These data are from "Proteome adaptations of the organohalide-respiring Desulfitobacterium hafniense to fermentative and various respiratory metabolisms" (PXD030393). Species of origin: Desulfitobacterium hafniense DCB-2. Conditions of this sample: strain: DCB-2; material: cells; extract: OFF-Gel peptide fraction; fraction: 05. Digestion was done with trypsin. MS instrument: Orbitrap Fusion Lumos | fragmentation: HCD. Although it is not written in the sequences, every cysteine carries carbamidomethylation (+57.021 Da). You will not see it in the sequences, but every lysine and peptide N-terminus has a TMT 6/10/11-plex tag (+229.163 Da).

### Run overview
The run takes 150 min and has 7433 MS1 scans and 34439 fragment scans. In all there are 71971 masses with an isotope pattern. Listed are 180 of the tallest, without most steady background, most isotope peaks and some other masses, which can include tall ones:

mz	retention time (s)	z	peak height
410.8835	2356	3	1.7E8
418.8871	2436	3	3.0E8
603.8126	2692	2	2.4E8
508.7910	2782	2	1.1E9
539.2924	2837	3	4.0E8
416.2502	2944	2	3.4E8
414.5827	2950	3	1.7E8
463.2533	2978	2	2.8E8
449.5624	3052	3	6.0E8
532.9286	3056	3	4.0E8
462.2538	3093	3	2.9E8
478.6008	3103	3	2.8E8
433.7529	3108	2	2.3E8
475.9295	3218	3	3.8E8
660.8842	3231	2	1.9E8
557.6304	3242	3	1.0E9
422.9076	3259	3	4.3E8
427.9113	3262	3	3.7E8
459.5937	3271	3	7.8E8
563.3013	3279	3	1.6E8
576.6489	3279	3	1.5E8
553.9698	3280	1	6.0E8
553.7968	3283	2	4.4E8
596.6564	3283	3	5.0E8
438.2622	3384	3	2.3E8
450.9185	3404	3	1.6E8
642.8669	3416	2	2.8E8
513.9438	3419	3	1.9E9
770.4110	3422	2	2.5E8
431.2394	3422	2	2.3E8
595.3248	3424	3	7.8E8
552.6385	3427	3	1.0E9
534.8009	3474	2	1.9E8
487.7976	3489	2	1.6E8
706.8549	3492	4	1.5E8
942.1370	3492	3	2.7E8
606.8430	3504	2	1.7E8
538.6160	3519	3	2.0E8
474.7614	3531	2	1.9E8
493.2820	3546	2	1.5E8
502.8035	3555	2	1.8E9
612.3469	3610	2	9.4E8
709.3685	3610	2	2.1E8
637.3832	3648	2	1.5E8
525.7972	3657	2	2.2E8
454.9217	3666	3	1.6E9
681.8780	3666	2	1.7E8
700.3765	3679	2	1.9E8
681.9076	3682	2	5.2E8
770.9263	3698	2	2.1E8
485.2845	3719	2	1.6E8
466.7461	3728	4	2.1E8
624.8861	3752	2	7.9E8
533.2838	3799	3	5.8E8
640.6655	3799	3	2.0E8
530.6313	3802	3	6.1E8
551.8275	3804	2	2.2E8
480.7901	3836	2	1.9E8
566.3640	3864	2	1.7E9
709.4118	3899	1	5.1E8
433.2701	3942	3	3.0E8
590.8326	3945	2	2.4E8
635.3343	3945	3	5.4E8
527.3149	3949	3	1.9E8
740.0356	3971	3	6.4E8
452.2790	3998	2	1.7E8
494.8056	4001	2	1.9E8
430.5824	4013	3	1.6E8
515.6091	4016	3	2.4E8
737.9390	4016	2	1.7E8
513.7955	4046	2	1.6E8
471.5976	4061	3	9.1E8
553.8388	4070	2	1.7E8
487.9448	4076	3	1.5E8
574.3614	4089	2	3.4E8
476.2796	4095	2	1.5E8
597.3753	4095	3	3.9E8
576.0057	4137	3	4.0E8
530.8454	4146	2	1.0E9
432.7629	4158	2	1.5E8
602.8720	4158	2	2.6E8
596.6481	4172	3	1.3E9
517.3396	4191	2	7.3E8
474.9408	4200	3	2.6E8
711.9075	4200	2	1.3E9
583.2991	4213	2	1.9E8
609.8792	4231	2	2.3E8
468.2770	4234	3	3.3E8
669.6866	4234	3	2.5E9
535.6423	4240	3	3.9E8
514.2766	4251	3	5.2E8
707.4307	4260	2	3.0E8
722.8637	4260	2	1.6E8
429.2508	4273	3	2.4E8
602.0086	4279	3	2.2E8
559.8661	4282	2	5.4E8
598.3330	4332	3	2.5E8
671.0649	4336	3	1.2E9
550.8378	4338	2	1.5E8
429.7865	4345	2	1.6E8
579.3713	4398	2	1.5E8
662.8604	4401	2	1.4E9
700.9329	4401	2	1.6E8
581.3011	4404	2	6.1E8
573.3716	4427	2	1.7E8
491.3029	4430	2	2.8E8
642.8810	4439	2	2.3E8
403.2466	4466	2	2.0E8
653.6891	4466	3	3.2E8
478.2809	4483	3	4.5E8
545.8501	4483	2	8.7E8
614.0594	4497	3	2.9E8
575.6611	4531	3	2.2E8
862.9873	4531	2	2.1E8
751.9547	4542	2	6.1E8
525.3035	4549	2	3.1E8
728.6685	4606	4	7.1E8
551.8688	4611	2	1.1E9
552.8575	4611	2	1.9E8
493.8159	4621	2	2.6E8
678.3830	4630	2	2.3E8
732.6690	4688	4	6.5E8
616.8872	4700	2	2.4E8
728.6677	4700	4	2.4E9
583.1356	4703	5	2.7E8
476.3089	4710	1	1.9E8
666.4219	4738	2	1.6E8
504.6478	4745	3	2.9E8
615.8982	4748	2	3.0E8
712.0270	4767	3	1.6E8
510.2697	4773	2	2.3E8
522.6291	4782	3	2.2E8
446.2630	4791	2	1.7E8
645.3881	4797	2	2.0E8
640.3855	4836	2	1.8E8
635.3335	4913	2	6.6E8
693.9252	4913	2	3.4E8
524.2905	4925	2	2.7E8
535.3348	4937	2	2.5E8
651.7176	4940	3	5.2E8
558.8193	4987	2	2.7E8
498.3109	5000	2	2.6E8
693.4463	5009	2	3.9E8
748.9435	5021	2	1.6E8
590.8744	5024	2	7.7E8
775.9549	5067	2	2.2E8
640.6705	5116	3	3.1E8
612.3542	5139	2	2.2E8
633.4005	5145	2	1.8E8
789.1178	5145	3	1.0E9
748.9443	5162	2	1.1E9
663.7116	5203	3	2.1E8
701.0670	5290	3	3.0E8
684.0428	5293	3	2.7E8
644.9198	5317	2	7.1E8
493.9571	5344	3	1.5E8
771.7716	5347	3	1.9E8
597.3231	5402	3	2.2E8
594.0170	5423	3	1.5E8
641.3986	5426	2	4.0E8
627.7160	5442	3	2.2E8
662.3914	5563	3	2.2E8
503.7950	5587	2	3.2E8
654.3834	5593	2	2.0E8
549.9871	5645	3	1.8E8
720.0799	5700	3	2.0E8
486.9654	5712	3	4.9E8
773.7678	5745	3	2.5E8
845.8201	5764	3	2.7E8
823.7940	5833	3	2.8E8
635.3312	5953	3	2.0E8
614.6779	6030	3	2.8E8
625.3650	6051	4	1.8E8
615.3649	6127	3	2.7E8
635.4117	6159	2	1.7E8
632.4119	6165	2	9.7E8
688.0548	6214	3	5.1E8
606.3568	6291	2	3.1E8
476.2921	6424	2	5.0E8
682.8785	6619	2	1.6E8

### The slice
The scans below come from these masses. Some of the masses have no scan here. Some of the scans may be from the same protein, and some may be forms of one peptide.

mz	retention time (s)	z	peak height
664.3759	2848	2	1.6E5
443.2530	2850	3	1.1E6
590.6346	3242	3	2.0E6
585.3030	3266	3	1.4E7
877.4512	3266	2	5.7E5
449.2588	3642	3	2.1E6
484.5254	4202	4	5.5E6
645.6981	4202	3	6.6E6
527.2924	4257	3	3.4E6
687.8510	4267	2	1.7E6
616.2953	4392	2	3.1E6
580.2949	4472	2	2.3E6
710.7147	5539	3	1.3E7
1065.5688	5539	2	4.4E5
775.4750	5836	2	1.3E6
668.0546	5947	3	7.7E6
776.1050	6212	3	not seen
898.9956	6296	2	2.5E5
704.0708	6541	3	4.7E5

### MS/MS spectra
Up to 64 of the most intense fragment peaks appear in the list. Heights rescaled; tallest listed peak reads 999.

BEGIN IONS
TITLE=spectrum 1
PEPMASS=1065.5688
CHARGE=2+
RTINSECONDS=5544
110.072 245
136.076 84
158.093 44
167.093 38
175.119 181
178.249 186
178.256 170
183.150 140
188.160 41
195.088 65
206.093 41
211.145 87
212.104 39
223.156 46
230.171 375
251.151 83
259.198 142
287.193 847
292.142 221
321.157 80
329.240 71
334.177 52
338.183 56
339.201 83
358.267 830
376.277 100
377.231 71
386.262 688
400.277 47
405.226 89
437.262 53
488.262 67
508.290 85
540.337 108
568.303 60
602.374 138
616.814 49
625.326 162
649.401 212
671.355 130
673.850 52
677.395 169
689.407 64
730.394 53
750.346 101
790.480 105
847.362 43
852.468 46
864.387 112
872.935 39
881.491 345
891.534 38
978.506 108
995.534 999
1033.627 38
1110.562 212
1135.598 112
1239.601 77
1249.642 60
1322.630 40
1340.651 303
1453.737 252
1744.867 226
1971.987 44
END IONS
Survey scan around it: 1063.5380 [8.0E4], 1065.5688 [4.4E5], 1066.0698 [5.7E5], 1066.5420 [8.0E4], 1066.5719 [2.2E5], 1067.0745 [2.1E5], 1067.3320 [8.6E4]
Match: GVPGHLTEDNPLYGLYR, probability 99%
Annotation: 110.072: imm H | 136.076: imm Y | 158.093: y1-NH3 | 167.093: internal GH-CO | 175.119: y1 | 183.150: internal PL-CO | 195.088: internal GH | 211.145: internal PL | 212.104: internal NP | 223.156: internal HL-CO | 230.171: tag ion | 251.151: internal HL | 259.198: a1 | 287.193: b1 | 292.142: internal PGH | 321.157: y2-NH3 | 334.177: internal LYG | 338.183: y2 | 358.267: a2 | 386.262: b2 | 405.226: internal PGHL | 508.290: y4 | 540.337: b4 | 568.303: b9^2 | 616.814: b10-NH3^2 | 625.326: b10^2 | 649.401: a5 | 671.355: y5 | 673.850: b11^2 | 677.395: b5 | 730.394: b12^2 | 790.480: b6 | 872.935: y15^2 | 881.491: y7 | 891.534: b7 | 978.506: b16^2 | 995.534: y8 | 1110.562: y9 | 1135.598: b9 | 1239.601: y10 | 1249.642: b10 | 1322.630: y11-H2O | 1340.651: y11 | 1453.737: y12 | 1744.867: y15

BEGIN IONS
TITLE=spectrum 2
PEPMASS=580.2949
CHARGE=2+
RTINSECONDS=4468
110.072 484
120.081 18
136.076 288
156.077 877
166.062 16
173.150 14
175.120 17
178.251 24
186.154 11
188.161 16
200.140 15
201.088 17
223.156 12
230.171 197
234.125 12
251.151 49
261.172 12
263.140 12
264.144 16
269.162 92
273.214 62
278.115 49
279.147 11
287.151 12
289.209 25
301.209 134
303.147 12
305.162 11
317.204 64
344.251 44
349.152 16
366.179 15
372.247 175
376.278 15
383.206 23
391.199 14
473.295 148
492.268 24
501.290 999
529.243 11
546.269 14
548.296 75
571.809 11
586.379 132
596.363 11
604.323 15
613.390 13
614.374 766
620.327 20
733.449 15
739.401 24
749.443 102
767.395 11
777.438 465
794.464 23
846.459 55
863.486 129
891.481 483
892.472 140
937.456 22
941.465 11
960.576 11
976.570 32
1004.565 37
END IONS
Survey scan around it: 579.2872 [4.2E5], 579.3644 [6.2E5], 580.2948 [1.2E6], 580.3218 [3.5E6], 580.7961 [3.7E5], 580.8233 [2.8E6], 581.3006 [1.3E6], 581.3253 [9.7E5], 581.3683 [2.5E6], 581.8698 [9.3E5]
Match: FDQFM[Oxidation]AR, probability 90%
Annotation: 120.081: imm F | 175.120: y1 | 230.171: tag ion | 492.268: b2 | 548.296: p-CH4SO^2 | 604.323: y5-CH4SO | 620.327: b3 | 739.401: a4 | 767.395: b4

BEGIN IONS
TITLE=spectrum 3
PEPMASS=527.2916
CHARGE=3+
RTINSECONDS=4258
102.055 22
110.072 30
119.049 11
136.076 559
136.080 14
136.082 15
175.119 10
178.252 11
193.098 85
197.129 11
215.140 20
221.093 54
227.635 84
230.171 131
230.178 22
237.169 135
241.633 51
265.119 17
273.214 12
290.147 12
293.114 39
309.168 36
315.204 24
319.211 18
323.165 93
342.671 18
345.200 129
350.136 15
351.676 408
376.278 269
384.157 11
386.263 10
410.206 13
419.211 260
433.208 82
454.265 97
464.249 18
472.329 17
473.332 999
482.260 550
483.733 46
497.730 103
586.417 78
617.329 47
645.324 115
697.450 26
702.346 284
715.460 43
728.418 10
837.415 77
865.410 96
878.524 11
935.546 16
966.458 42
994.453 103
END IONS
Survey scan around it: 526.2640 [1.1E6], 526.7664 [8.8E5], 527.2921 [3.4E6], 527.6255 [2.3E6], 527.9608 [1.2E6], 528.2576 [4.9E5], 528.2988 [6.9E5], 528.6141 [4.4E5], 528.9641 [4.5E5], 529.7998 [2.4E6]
Match: DHYGYELPK, probability 99%
Annotation: 102.055: imm E | 110.072: imm H | 136.076: imm Y | 193.098: internal YG-CO | 221.093: internal YG | 230.171: tag ion | 237.169: y2^2 | 241.633: b2^2 | 265.119: internal YE-CO | 293.114: internal YE | 323.165: b3^2 | 342.671: b4-H2O^2 | 345.200: b1 | 350.136: internal GYE | 351.676: b4^2 | 376.278: y1 | 384.157: internal YGY | 433.208: b5^2 | 454.265: a2 | 464.249: b2-H2O | 473.332: y2 | 482.260: b2 | 497.730: b6^2 | 586.417: y3 | 617.329: a3 | 645.324: b3 | 697.450: y4-H2O | 702.346: b4 | 715.460: y4 | 837.415: a5 | 865.410: b5 | 878.524: y5 | 935.546: y6 | 966.458: a6 | 994.453: b6

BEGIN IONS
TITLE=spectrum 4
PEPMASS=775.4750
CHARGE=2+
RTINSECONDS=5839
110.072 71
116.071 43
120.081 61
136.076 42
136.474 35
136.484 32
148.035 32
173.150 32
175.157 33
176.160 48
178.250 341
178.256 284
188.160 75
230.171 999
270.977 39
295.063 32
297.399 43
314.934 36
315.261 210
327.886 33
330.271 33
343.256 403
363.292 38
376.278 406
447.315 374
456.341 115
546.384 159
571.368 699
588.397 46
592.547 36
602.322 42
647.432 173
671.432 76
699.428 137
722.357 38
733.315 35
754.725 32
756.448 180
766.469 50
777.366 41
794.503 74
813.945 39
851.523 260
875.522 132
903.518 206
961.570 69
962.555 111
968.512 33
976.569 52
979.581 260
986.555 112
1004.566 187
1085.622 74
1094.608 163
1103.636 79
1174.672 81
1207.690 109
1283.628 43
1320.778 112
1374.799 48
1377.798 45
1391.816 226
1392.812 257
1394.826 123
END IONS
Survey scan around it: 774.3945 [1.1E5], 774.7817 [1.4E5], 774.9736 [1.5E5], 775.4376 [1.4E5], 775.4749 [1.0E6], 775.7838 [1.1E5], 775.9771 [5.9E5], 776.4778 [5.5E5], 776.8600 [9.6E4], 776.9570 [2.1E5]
Match: LLDQGFTVAK, probability 99%
Annotation: 120.081: imm F | 230.171: tag ion | 315.261: a1 | 343.256: b1 | 376.278: y1 | 447.315: y2 | 456.341: b2 | 546.384: y3 | 571.368: b3 | 647.432: y4 | 671.432: a4 | 699.428: b4 | 756.448: b5 | 766.469: p-H2O^2 | 794.503: y5 | 851.523: y6 | 875.522: a6 | 903.518: b6 | 961.570: y7-H2O | 962.555: y7-NH3 | 976.569: a7 | 979.581: y7 | 986.555: b7-H2O | 1004.566: b7 | 1085.622: b8-H2O | 1094.608: y8 | 1103.636: b8 | 1174.672: b9 | 1207.690: y9

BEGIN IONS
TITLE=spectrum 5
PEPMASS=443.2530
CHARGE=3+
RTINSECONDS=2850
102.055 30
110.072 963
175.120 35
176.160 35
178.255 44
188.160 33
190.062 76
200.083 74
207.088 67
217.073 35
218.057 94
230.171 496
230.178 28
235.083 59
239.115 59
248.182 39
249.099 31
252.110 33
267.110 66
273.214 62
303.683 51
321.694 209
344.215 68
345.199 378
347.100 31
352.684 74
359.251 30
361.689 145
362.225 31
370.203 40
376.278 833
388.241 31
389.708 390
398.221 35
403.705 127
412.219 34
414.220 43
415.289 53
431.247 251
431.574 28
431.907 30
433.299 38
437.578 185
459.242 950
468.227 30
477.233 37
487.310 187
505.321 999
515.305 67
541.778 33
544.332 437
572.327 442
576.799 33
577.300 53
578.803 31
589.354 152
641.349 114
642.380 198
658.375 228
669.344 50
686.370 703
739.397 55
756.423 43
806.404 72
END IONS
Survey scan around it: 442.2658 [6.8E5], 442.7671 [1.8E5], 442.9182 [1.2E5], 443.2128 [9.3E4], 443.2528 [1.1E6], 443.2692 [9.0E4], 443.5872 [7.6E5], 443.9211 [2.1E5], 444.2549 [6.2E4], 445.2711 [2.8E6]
Match: DNLNHEK, probability 99%
Annotation: 102.055: imm E | 110.072: imm H | 230.171: tag ion | 239.115: internal HE-CO | 249.099: internal HE-H2O | 252.110: internal NH | 267.110: internal HE | 321.694: y3^2 | 345.199: b1 | 359.251: y1-NH3 | 370.203: y4-NH3^2 | 376.278: y1 | 403.705: b5-NH3^2 | 412.219: b5^2 | 431.247: a2 | 437.578: p-NH3^3 | 459.242: b2 | 468.227: b6-NH3^2 | 487.310: y2-H2O | 505.321: y2 | 544.332: a3 | 572.327: b3 | 642.380: y3 | 658.375: a4 | 669.344: b4-NH3 | 686.370: b4 | 739.397: y4-NH3 | 756.423: y4 | 806.404: b5-NH3

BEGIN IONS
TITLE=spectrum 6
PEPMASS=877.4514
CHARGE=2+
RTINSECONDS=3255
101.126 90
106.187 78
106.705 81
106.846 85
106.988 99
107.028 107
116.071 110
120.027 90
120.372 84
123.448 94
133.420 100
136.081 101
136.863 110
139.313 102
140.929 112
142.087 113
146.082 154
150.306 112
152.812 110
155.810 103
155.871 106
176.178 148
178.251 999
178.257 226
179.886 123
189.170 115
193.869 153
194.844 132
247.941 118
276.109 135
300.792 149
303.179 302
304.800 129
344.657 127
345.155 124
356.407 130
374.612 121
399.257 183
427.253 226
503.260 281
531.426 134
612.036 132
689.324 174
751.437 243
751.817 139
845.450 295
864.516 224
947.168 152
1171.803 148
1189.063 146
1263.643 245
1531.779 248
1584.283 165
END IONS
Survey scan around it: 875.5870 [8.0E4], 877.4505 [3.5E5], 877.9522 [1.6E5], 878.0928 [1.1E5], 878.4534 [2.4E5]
Match: GGM[Oxidation]PQVLHADAEQR, probability 90%
Annotation: 303.179: y2 | 427.253: b3-CH4SO | 503.260: y4 | 689.324: y6 | 845.450: p-CH4SO^2 | 864.516: b7-CH4SO | 1263.643: y11

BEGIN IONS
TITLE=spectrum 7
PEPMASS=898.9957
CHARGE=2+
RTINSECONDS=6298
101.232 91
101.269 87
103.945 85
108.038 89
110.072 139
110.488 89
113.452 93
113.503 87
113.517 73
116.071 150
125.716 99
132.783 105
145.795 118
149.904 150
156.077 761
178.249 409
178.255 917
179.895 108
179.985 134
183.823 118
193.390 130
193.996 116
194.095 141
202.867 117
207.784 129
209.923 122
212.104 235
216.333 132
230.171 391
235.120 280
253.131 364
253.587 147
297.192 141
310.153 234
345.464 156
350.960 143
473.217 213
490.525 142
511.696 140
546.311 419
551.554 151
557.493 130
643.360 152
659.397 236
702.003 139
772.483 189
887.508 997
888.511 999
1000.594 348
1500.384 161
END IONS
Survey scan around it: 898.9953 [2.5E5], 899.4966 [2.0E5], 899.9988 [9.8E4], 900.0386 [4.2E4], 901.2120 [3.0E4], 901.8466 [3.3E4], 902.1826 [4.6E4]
Match: TSQILDIPNIYGPH, probability 99%
Annotation: 110.072: imm H | 156.077: y1 | 230.171: tag ion | 235.120: y2-H2O | 253.131: y2 | 310.153: y3 | 473.217: y4 | 546.311: b3 | 659.397: b4 | 772.483: b5 | 887.508: b6 | 888.511: b6+i | 1000.594: b7

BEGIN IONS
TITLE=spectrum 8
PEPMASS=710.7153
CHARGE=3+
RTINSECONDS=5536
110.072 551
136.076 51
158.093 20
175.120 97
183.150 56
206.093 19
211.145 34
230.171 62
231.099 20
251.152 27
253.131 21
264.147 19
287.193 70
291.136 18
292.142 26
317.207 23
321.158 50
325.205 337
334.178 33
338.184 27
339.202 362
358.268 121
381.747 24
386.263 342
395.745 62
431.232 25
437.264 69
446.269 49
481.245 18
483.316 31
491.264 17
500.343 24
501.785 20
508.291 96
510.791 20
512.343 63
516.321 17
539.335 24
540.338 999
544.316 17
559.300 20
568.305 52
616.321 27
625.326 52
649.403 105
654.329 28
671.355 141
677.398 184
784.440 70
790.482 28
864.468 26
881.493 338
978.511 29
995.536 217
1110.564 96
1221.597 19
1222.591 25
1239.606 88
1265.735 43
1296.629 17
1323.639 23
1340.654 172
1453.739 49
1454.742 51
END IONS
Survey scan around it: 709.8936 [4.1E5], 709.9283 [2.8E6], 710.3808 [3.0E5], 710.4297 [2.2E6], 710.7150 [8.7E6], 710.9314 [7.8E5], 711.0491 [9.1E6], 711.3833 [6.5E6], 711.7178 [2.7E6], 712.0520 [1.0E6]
Same neutral mass as scan 1, in a different charge state and at about the same time. The peaks in common include scan 1's y4, y5, y7, y8, y9, y10, y11 and y12.
Match: GVPGHLTEDNPLYGLYR, probability 99%
Annotation: 110.072: imm H | 136.076: imm Y | 158.093: y1-NH3 | 175.120: y1 | 183.150: internal PL-CO | 211.145: internal PL | 230.171: tag ion | 231.099: internal TE | 251.152: internal HL | 287.193: b1 | 292.142: internal PGH | 321.158: y2-NH3 | 334.178: internal LYG | 338.184: y2 | 339.202: b5^2 | 358.268: a2 | 386.263: b2 | 395.745: b6^2 | 431.232: internal PLYG | 437.264: b7-H2O^2 | 446.269: b7^2 | 481.245: internal HLTE | 483.316: b3 | 491.264: y4-NH3 | 501.785: b8-H2O^2 | 508.291: y4 | 510.791: b8^2 | 512.343: a4 | 540.338: b4 | 544.316: internal PLYGL | 559.300: b9-H2O^2 | 568.305: b9^2 | 616.321: b10-H2O^2 | 625.326: b10^2 | 649.403: a5 | 654.329: y5-NH3 | 671.355: y5 | 677.398: b5 | 784.440: y6 | 790.482: b6 | 864.468: y7-NH3 | 881.493: y7 | 978.511: b16^2 | 995.536: y8 | 1110.564: y9 | 1221.597: y10-H2O | 1222.591: y10-NH3 | 1239.606: y10 | 1323.639: y11-NH3 | 1340.654: y11 | 1453.739: y12 | 1454.742: y12+i

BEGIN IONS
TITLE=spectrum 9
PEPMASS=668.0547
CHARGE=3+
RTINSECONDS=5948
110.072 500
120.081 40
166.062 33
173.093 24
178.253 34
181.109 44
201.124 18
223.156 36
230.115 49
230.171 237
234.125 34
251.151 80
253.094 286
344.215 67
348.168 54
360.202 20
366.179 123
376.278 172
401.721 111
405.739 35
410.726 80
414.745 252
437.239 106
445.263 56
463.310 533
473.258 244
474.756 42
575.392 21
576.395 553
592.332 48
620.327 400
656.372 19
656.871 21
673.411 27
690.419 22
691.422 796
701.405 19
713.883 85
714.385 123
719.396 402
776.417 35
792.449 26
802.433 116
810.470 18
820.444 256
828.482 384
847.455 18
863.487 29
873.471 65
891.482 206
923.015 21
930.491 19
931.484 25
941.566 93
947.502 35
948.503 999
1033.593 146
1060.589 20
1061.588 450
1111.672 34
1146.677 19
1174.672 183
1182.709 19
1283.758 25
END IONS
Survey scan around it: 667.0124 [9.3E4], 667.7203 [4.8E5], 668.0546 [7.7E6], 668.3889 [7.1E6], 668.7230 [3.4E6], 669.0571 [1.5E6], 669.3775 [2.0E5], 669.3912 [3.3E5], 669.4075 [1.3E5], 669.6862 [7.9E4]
Match: NEFVTAGLLHDISK, probability 99%
Annotation: 110.072: imm H | 120.081: imm F | 173.093: internal TA | 201.124: internal VT | 223.156: y2-H2O^2 | 230.115: internal TAG | 230.171: tag ion | 251.151: internal LH | 253.094: internal HD | 344.215: b1 | 366.179: internal LHD | 376.278: y1 | 405.739: y5-H2O^2 | 414.745: y5^2 | 445.263: a2 | 463.310: y2 | 473.258: b2 | 576.395: y3 | 592.332: a3 | 620.327: b3 | 656.372: b10^2 | 656.871: b10^2+i | 673.411: y4-H2O | 691.422: y4 | 713.883: b11^2 | 714.385: b11^2+i | 719.396: b4 | 792.449: a5 | 802.433: b5-H2O | 810.470: y5-H2O | 820.444: b5 | 828.482: y5 | 863.487: a6 | 873.471: b6-H2O | 891.482: b6 | 930.491: b7-H2O | 931.484: b7-NH3 | 941.566: y6 | 948.503: b7 | 1033.593: a8 | 1061.588: b8 | 1111.672: y8 | 1146.677: a9 | 1174.672: b9 | 1182.709: y9 | 1283.758: y10

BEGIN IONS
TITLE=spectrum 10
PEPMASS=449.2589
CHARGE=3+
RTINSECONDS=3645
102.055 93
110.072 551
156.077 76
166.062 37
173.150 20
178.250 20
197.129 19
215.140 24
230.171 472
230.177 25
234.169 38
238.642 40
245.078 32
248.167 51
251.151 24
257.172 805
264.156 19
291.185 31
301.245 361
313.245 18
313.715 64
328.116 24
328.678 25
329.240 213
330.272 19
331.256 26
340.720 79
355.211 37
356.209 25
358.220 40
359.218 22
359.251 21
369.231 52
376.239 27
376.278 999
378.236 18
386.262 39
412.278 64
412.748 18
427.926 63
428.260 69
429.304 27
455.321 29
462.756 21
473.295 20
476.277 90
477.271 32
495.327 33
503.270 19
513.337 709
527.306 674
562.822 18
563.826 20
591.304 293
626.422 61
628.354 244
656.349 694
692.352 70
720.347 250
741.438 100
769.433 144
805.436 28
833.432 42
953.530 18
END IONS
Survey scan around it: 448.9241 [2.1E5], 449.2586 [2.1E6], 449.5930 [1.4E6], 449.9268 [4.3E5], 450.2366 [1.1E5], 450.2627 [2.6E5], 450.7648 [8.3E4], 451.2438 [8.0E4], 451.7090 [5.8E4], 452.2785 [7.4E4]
Match: VM[Oxidation]DEIHK, probability 99%
Annotation: 102.055: imm E | 110.072: imm H | 230.171: tag ion | 245.078: internal DE | 251.151: internal IH | 257.172: y2^2 | 301.245: a1 | 313.715: y3^2 | 329.240: b1 | 359.251: y1-NH3 | 369.231: y4-H2O^2 | 376.278: y1 | 378.236: y4^2 | 412.278: b2-CH4SO | 427.926: p-CH4SO^3 | 428.260: p-CH4SO^3+i | 476.277: b2 | 495.327: y2-H2O | 513.337: y2 | 527.306: b3-CH4SO | 591.304: b3 | 626.422: y3 | 656.349: b4-CH4SO | 692.352: a4 | 720.347: b4 | 769.433: b5-CH4SO | 805.436: a5 | 833.432: b5 | 953.530: y6-CH4SO

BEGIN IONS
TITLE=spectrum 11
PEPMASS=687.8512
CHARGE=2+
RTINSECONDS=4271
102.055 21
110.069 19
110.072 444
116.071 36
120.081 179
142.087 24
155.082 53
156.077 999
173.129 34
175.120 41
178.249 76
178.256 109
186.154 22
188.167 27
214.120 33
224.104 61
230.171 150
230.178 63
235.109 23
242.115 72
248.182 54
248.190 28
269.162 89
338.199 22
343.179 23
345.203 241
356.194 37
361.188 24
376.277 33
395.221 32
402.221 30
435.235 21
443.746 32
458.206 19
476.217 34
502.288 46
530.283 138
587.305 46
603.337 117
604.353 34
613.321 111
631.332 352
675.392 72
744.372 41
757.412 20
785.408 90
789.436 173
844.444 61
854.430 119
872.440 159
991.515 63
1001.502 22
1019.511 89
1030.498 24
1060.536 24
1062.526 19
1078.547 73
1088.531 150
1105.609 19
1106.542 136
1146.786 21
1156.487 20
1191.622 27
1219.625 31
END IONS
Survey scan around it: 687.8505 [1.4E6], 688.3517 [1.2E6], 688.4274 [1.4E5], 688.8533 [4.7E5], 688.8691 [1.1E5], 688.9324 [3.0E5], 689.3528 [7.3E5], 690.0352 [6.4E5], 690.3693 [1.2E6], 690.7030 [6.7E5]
Match: N[Deamidated]GQTPGSFSIH, probability 99%
Annotation: 110.072: imm H | 120.081: imm F | 155.082: internal PG | 156.077: y1 | 224.104: internal PGS-H2O | 230.171: tag ion | 235.109: internal SF | 242.115: internal PGS | 269.162: y2 | 345.203: b1 | 356.194: y3 | 402.221: b2 | 476.217: internal PGSFS | 502.288: a3 | 530.283: b3 | 603.337: a4 | 613.321: b4-H2O | 631.332: b4 | 744.372: y7 | 757.412: a6 | 785.408: b6 | 844.444: a7 | 854.430: b7-H2O | 872.440: b7 | 991.515: a8 | 1001.502: b8-H2O | 1019.511: b8 | 1030.498: y10 | 1078.547: a9 | 1088.531: b9-H2O | 1106.542: b9 | 1219.625: b10

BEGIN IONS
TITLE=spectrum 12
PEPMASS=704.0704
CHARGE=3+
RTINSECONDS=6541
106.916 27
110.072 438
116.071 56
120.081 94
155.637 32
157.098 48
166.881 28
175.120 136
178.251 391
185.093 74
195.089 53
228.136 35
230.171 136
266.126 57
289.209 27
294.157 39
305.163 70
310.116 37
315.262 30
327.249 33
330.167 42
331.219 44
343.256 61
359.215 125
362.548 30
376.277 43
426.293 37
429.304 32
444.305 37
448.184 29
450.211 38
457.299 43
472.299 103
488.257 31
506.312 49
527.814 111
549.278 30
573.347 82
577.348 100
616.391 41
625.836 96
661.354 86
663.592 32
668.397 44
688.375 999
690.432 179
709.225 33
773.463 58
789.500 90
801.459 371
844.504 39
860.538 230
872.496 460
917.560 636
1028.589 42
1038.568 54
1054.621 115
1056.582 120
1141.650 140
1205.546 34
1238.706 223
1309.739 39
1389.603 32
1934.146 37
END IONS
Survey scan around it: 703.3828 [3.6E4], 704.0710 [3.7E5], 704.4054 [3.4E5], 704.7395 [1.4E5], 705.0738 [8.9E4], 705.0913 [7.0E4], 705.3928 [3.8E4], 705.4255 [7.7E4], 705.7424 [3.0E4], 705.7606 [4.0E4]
Match: EITDIAPSHGAVLAALFR, probability 99%
Annotation: 110.072: imm H | 120.081: imm F | 157.098: internal PS-CO | 175.120: y1 | 185.093: internal PS | 195.089: internal HG | 228.136: internal GAV | 230.171: tag ion | 266.126: internal HGA | 305.163: y2-NH3 | 330.167: internal ITD | 331.219: a1 | 359.215: b1 | 444.305: a2 | 450.211: internal PSHGA | 472.299: b2 | 506.312: y4 | 527.814: y10^2 | 549.278: internal PSHGAV | 573.347: b3 | 577.348: y5 | 625.836: b10^2 | 661.354: b11^2 | 688.375: b4 | 690.432: y6 | 773.463: a5 | 789.500: y7 | 801.459: b5 | 844.504: a6 | 860.538: y8 | 872.496: b6 | 917.560: y9 | 1028.589: a8 | 1038.568: b8-H2O | 1054.621: y10 | 1056.582: b8 | 1141.650: y11 | 1238.706: y12 | 1309.739: y13

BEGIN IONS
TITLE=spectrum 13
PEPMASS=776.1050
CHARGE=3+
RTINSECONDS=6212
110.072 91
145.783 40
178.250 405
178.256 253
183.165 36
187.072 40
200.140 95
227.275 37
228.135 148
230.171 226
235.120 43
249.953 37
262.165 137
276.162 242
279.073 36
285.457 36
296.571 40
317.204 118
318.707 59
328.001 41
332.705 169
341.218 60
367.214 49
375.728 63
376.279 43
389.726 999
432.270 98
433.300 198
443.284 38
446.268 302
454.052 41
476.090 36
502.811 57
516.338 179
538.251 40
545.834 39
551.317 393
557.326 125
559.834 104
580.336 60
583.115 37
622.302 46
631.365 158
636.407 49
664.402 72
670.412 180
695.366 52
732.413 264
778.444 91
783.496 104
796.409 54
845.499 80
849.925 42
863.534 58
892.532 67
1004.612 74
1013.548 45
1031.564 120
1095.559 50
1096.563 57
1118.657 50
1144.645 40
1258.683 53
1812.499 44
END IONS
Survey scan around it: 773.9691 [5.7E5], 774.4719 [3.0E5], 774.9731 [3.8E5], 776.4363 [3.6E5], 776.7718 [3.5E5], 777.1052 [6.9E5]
Match: SPHLNLLNLGELTDM[Oxidation]GK, probability 99%
Annotation: 110.072: imm H | 187.072: internal GE | 200.140: internal LN-CO | 228.135: internal LN | 230.171: tag ion | 235.120: internal PH | 276.162: b3^2 | 317.204: b1 | 332.705: b4^2 | 341.218: internal LNL | 376.279: y1 | 389.726: b5^2 | 433.300: y2 | 446.268: b6^2 | 502.811: b7^2 | 516.338: y3-CH4SO | 551.317: b3 | 559.834: b8^2 | 580.336: y3 | 631.365: y4-CH4SO | 636.407: a4 | 664.402: b4 | 695.366: y4 | 732.413: y5-CH4SO | 778.444: b5 | 796.409: y5 | 845.499: y6-CH4SO | 1004.612: b7 | 1031.564: y8-CH4SO | 1095.559: y8 | 1096.563: y8+i | 1118.657: b8 | 1144.645: y9-CH4SO | 1258.683: y10-CH4SO

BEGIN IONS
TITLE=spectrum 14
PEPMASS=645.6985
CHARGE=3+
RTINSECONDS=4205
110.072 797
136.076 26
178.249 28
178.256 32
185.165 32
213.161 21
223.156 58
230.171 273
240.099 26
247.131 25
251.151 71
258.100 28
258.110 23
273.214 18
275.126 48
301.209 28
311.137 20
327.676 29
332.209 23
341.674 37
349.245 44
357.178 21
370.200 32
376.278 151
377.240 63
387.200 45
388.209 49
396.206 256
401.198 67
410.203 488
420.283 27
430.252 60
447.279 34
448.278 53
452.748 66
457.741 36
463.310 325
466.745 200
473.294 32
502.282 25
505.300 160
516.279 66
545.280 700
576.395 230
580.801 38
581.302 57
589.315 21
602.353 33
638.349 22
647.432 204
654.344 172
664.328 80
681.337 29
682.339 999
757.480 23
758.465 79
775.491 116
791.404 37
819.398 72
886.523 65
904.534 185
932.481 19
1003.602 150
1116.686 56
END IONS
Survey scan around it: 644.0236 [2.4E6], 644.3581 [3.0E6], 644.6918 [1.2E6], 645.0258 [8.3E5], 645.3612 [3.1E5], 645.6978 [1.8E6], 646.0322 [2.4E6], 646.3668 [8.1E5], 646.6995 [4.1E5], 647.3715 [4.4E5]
Match: AEDHHLVEQALSK, probability 99%
Annotation: 110.072: imm H | 185.165: internal LV-CO | 213.161: internal LV | 223.156: y2-H2O^2 | 230.171: tag ion | 240.099: internal EQ-H2O | 247.131: internal HH-CO | 251.151: internal HL | 258.110: internal EQ | 273.214: a1 | 275.126: internal HH | 301.209: b1 | 341.674: b4^2 | 357.178: internal VEQ | 376.278: y1 | 388.209: internal HHL | 401.198: b5-H2O^2 | 410.203: b5^2 | 430.252: b2 | 457.741: b6-H2O^2 | 463.310: y2 | 466.745: b6^2 | 516.279: b7^2 | 545.280: b3 | 576.395: y3 | 580.801: b8^2 | 647.432: y4 | 654.344: a4 | 664.328: b4-H2O | 682.339: b4 | 757.480: y5-H2O | 758.465: y5-NH3 | 775.491: y5 | 791.404: a5 | 819.398: b5 | 886.523: y6-H2O | 904.534: y6 | 932.481: b6 | 1003.602: y7 | 1116.686: y8

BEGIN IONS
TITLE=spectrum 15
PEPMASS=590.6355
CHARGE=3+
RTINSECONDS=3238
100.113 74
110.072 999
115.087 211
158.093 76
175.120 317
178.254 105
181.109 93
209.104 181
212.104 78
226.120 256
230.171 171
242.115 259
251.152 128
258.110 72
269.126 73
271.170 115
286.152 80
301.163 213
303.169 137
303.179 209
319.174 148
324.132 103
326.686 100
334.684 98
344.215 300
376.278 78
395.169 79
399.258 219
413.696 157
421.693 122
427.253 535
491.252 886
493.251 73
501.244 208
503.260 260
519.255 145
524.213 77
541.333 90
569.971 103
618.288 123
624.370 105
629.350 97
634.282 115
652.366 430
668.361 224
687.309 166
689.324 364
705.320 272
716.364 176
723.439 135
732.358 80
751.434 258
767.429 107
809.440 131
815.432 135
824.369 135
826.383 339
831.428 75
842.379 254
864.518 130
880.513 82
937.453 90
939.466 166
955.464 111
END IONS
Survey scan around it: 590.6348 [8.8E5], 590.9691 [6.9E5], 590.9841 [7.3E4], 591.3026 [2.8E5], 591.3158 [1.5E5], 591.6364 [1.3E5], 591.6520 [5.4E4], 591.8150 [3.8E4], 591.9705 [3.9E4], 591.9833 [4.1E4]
Relative to scan 6, this peptide measures about 16.00 Da heavier. The peaks in common include that scan's y2, y4 and y6.
Match: GGM[Oxidation]PQVLH[Oxidation]ADAEQR, probability 70%
Annotation: 110.072: imm H | 158.093: y1-NH3 | 175.120: y1 | 226.120: internal PQ | 230.171: tag ion | 258.110: internal EQ | 286.152: y2-NH3 | 303.179: y2 | 344.215: b2 | 421.693: y7^2 | 427.253: b3-CH4SO | 491.252: b3 | 503.260: y4 | 519.255: y9-NH3^2 | 618.288: y5 | 652.366: b5-CH4SO | 689.324: y6 | 716.364: b5 | 751.434: b6-CH4SO | 815.432: b6 | 824.369: y7-H2O | 842.379: y7 | 864.518: b7-CH4SO | 937.453: y8-H2O | 955.464: y8

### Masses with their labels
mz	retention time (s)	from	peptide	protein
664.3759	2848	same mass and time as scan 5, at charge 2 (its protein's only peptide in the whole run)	DNLNHEK	ABC transporter related (B8FSU6) (rests on one peptide)
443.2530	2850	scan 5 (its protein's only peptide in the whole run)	DNLNHEK	ABC transporter related (B8FSU6) (rests on one peptide)
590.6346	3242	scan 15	GGM[Oxidation]PQVLH[Oxidation]ADAEQR (uncertain)	GTP-binding protein (B8FTL3), if the peptide is right
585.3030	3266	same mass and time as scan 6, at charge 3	GGM[Oxidation]PQVLHADAEQR	GTP-binding protein (B8FTL3)
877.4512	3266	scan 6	GGM[Oxidation]PQVLHADAEQR	GTP-binding protein (B8FTL3)
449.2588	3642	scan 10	VM[Oxidation]DEIHK	Nitrate reductase (B8FUX1)
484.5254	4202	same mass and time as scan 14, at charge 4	AEDHHLVEQALSK	ABC transporter related (B8FYU9)
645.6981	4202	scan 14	AEDHHLVEQALSK	ABC transporter related (B8FYU9)
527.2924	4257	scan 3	DHYGYELPK	Transcriptional regulator, MerR family (B8FR87)
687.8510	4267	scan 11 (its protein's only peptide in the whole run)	N[Deamidated]GQTPGSFSIH	Trigger factor domain protein (B8FW10) (rests on one peptide)
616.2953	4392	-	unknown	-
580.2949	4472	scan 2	FDQFM[Oxidation]AR	Methicillin resistance protein (B8FZ86)
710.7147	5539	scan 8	GVPGHLTEDNPLYGLYR	Methicillin resistance protein (B8FZ86)
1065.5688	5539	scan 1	GVPGHLTEDNPLYGLYR	Methicillin resistance protein (B8FZ86)
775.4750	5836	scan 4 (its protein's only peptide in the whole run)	LLDQGFTVAK	GIY-YIG nuclease family protein (B8FZS4) (rests on one peptide)
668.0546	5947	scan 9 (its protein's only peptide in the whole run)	NEFVTAGLLHDISK	Metal dependent phosphohydrolase (B8FT78) (rests on one peptide)
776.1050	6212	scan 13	SPHLNLLNLGELTDM[Oxidation]GK	Nitrate reductase (B8FUX1)
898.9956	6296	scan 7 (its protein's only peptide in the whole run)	TSQILDIPNIYGPH	Nitrous-oxide reductase (B8FZJ4) (rests on one peptide)
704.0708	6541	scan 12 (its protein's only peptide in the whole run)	EITDIAPSHGAVLAALFR	Transcriptional regulator, MarR family (B8FPX9) (rests on one peptide)

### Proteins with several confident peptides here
- Scans 1, 2 and 8: 2 peptides of Methicillin resistance protein (Dhaf_4843, B8FZ86). These scans cover residues 16-22 and 292-308 of its 360 residues.
- Scans 10 and 13: 2 peptides of Nitrate reductase (Dhaf_0550, B8FUX1). These scans cover residues 48-54 and 642-658 of its 680 residues.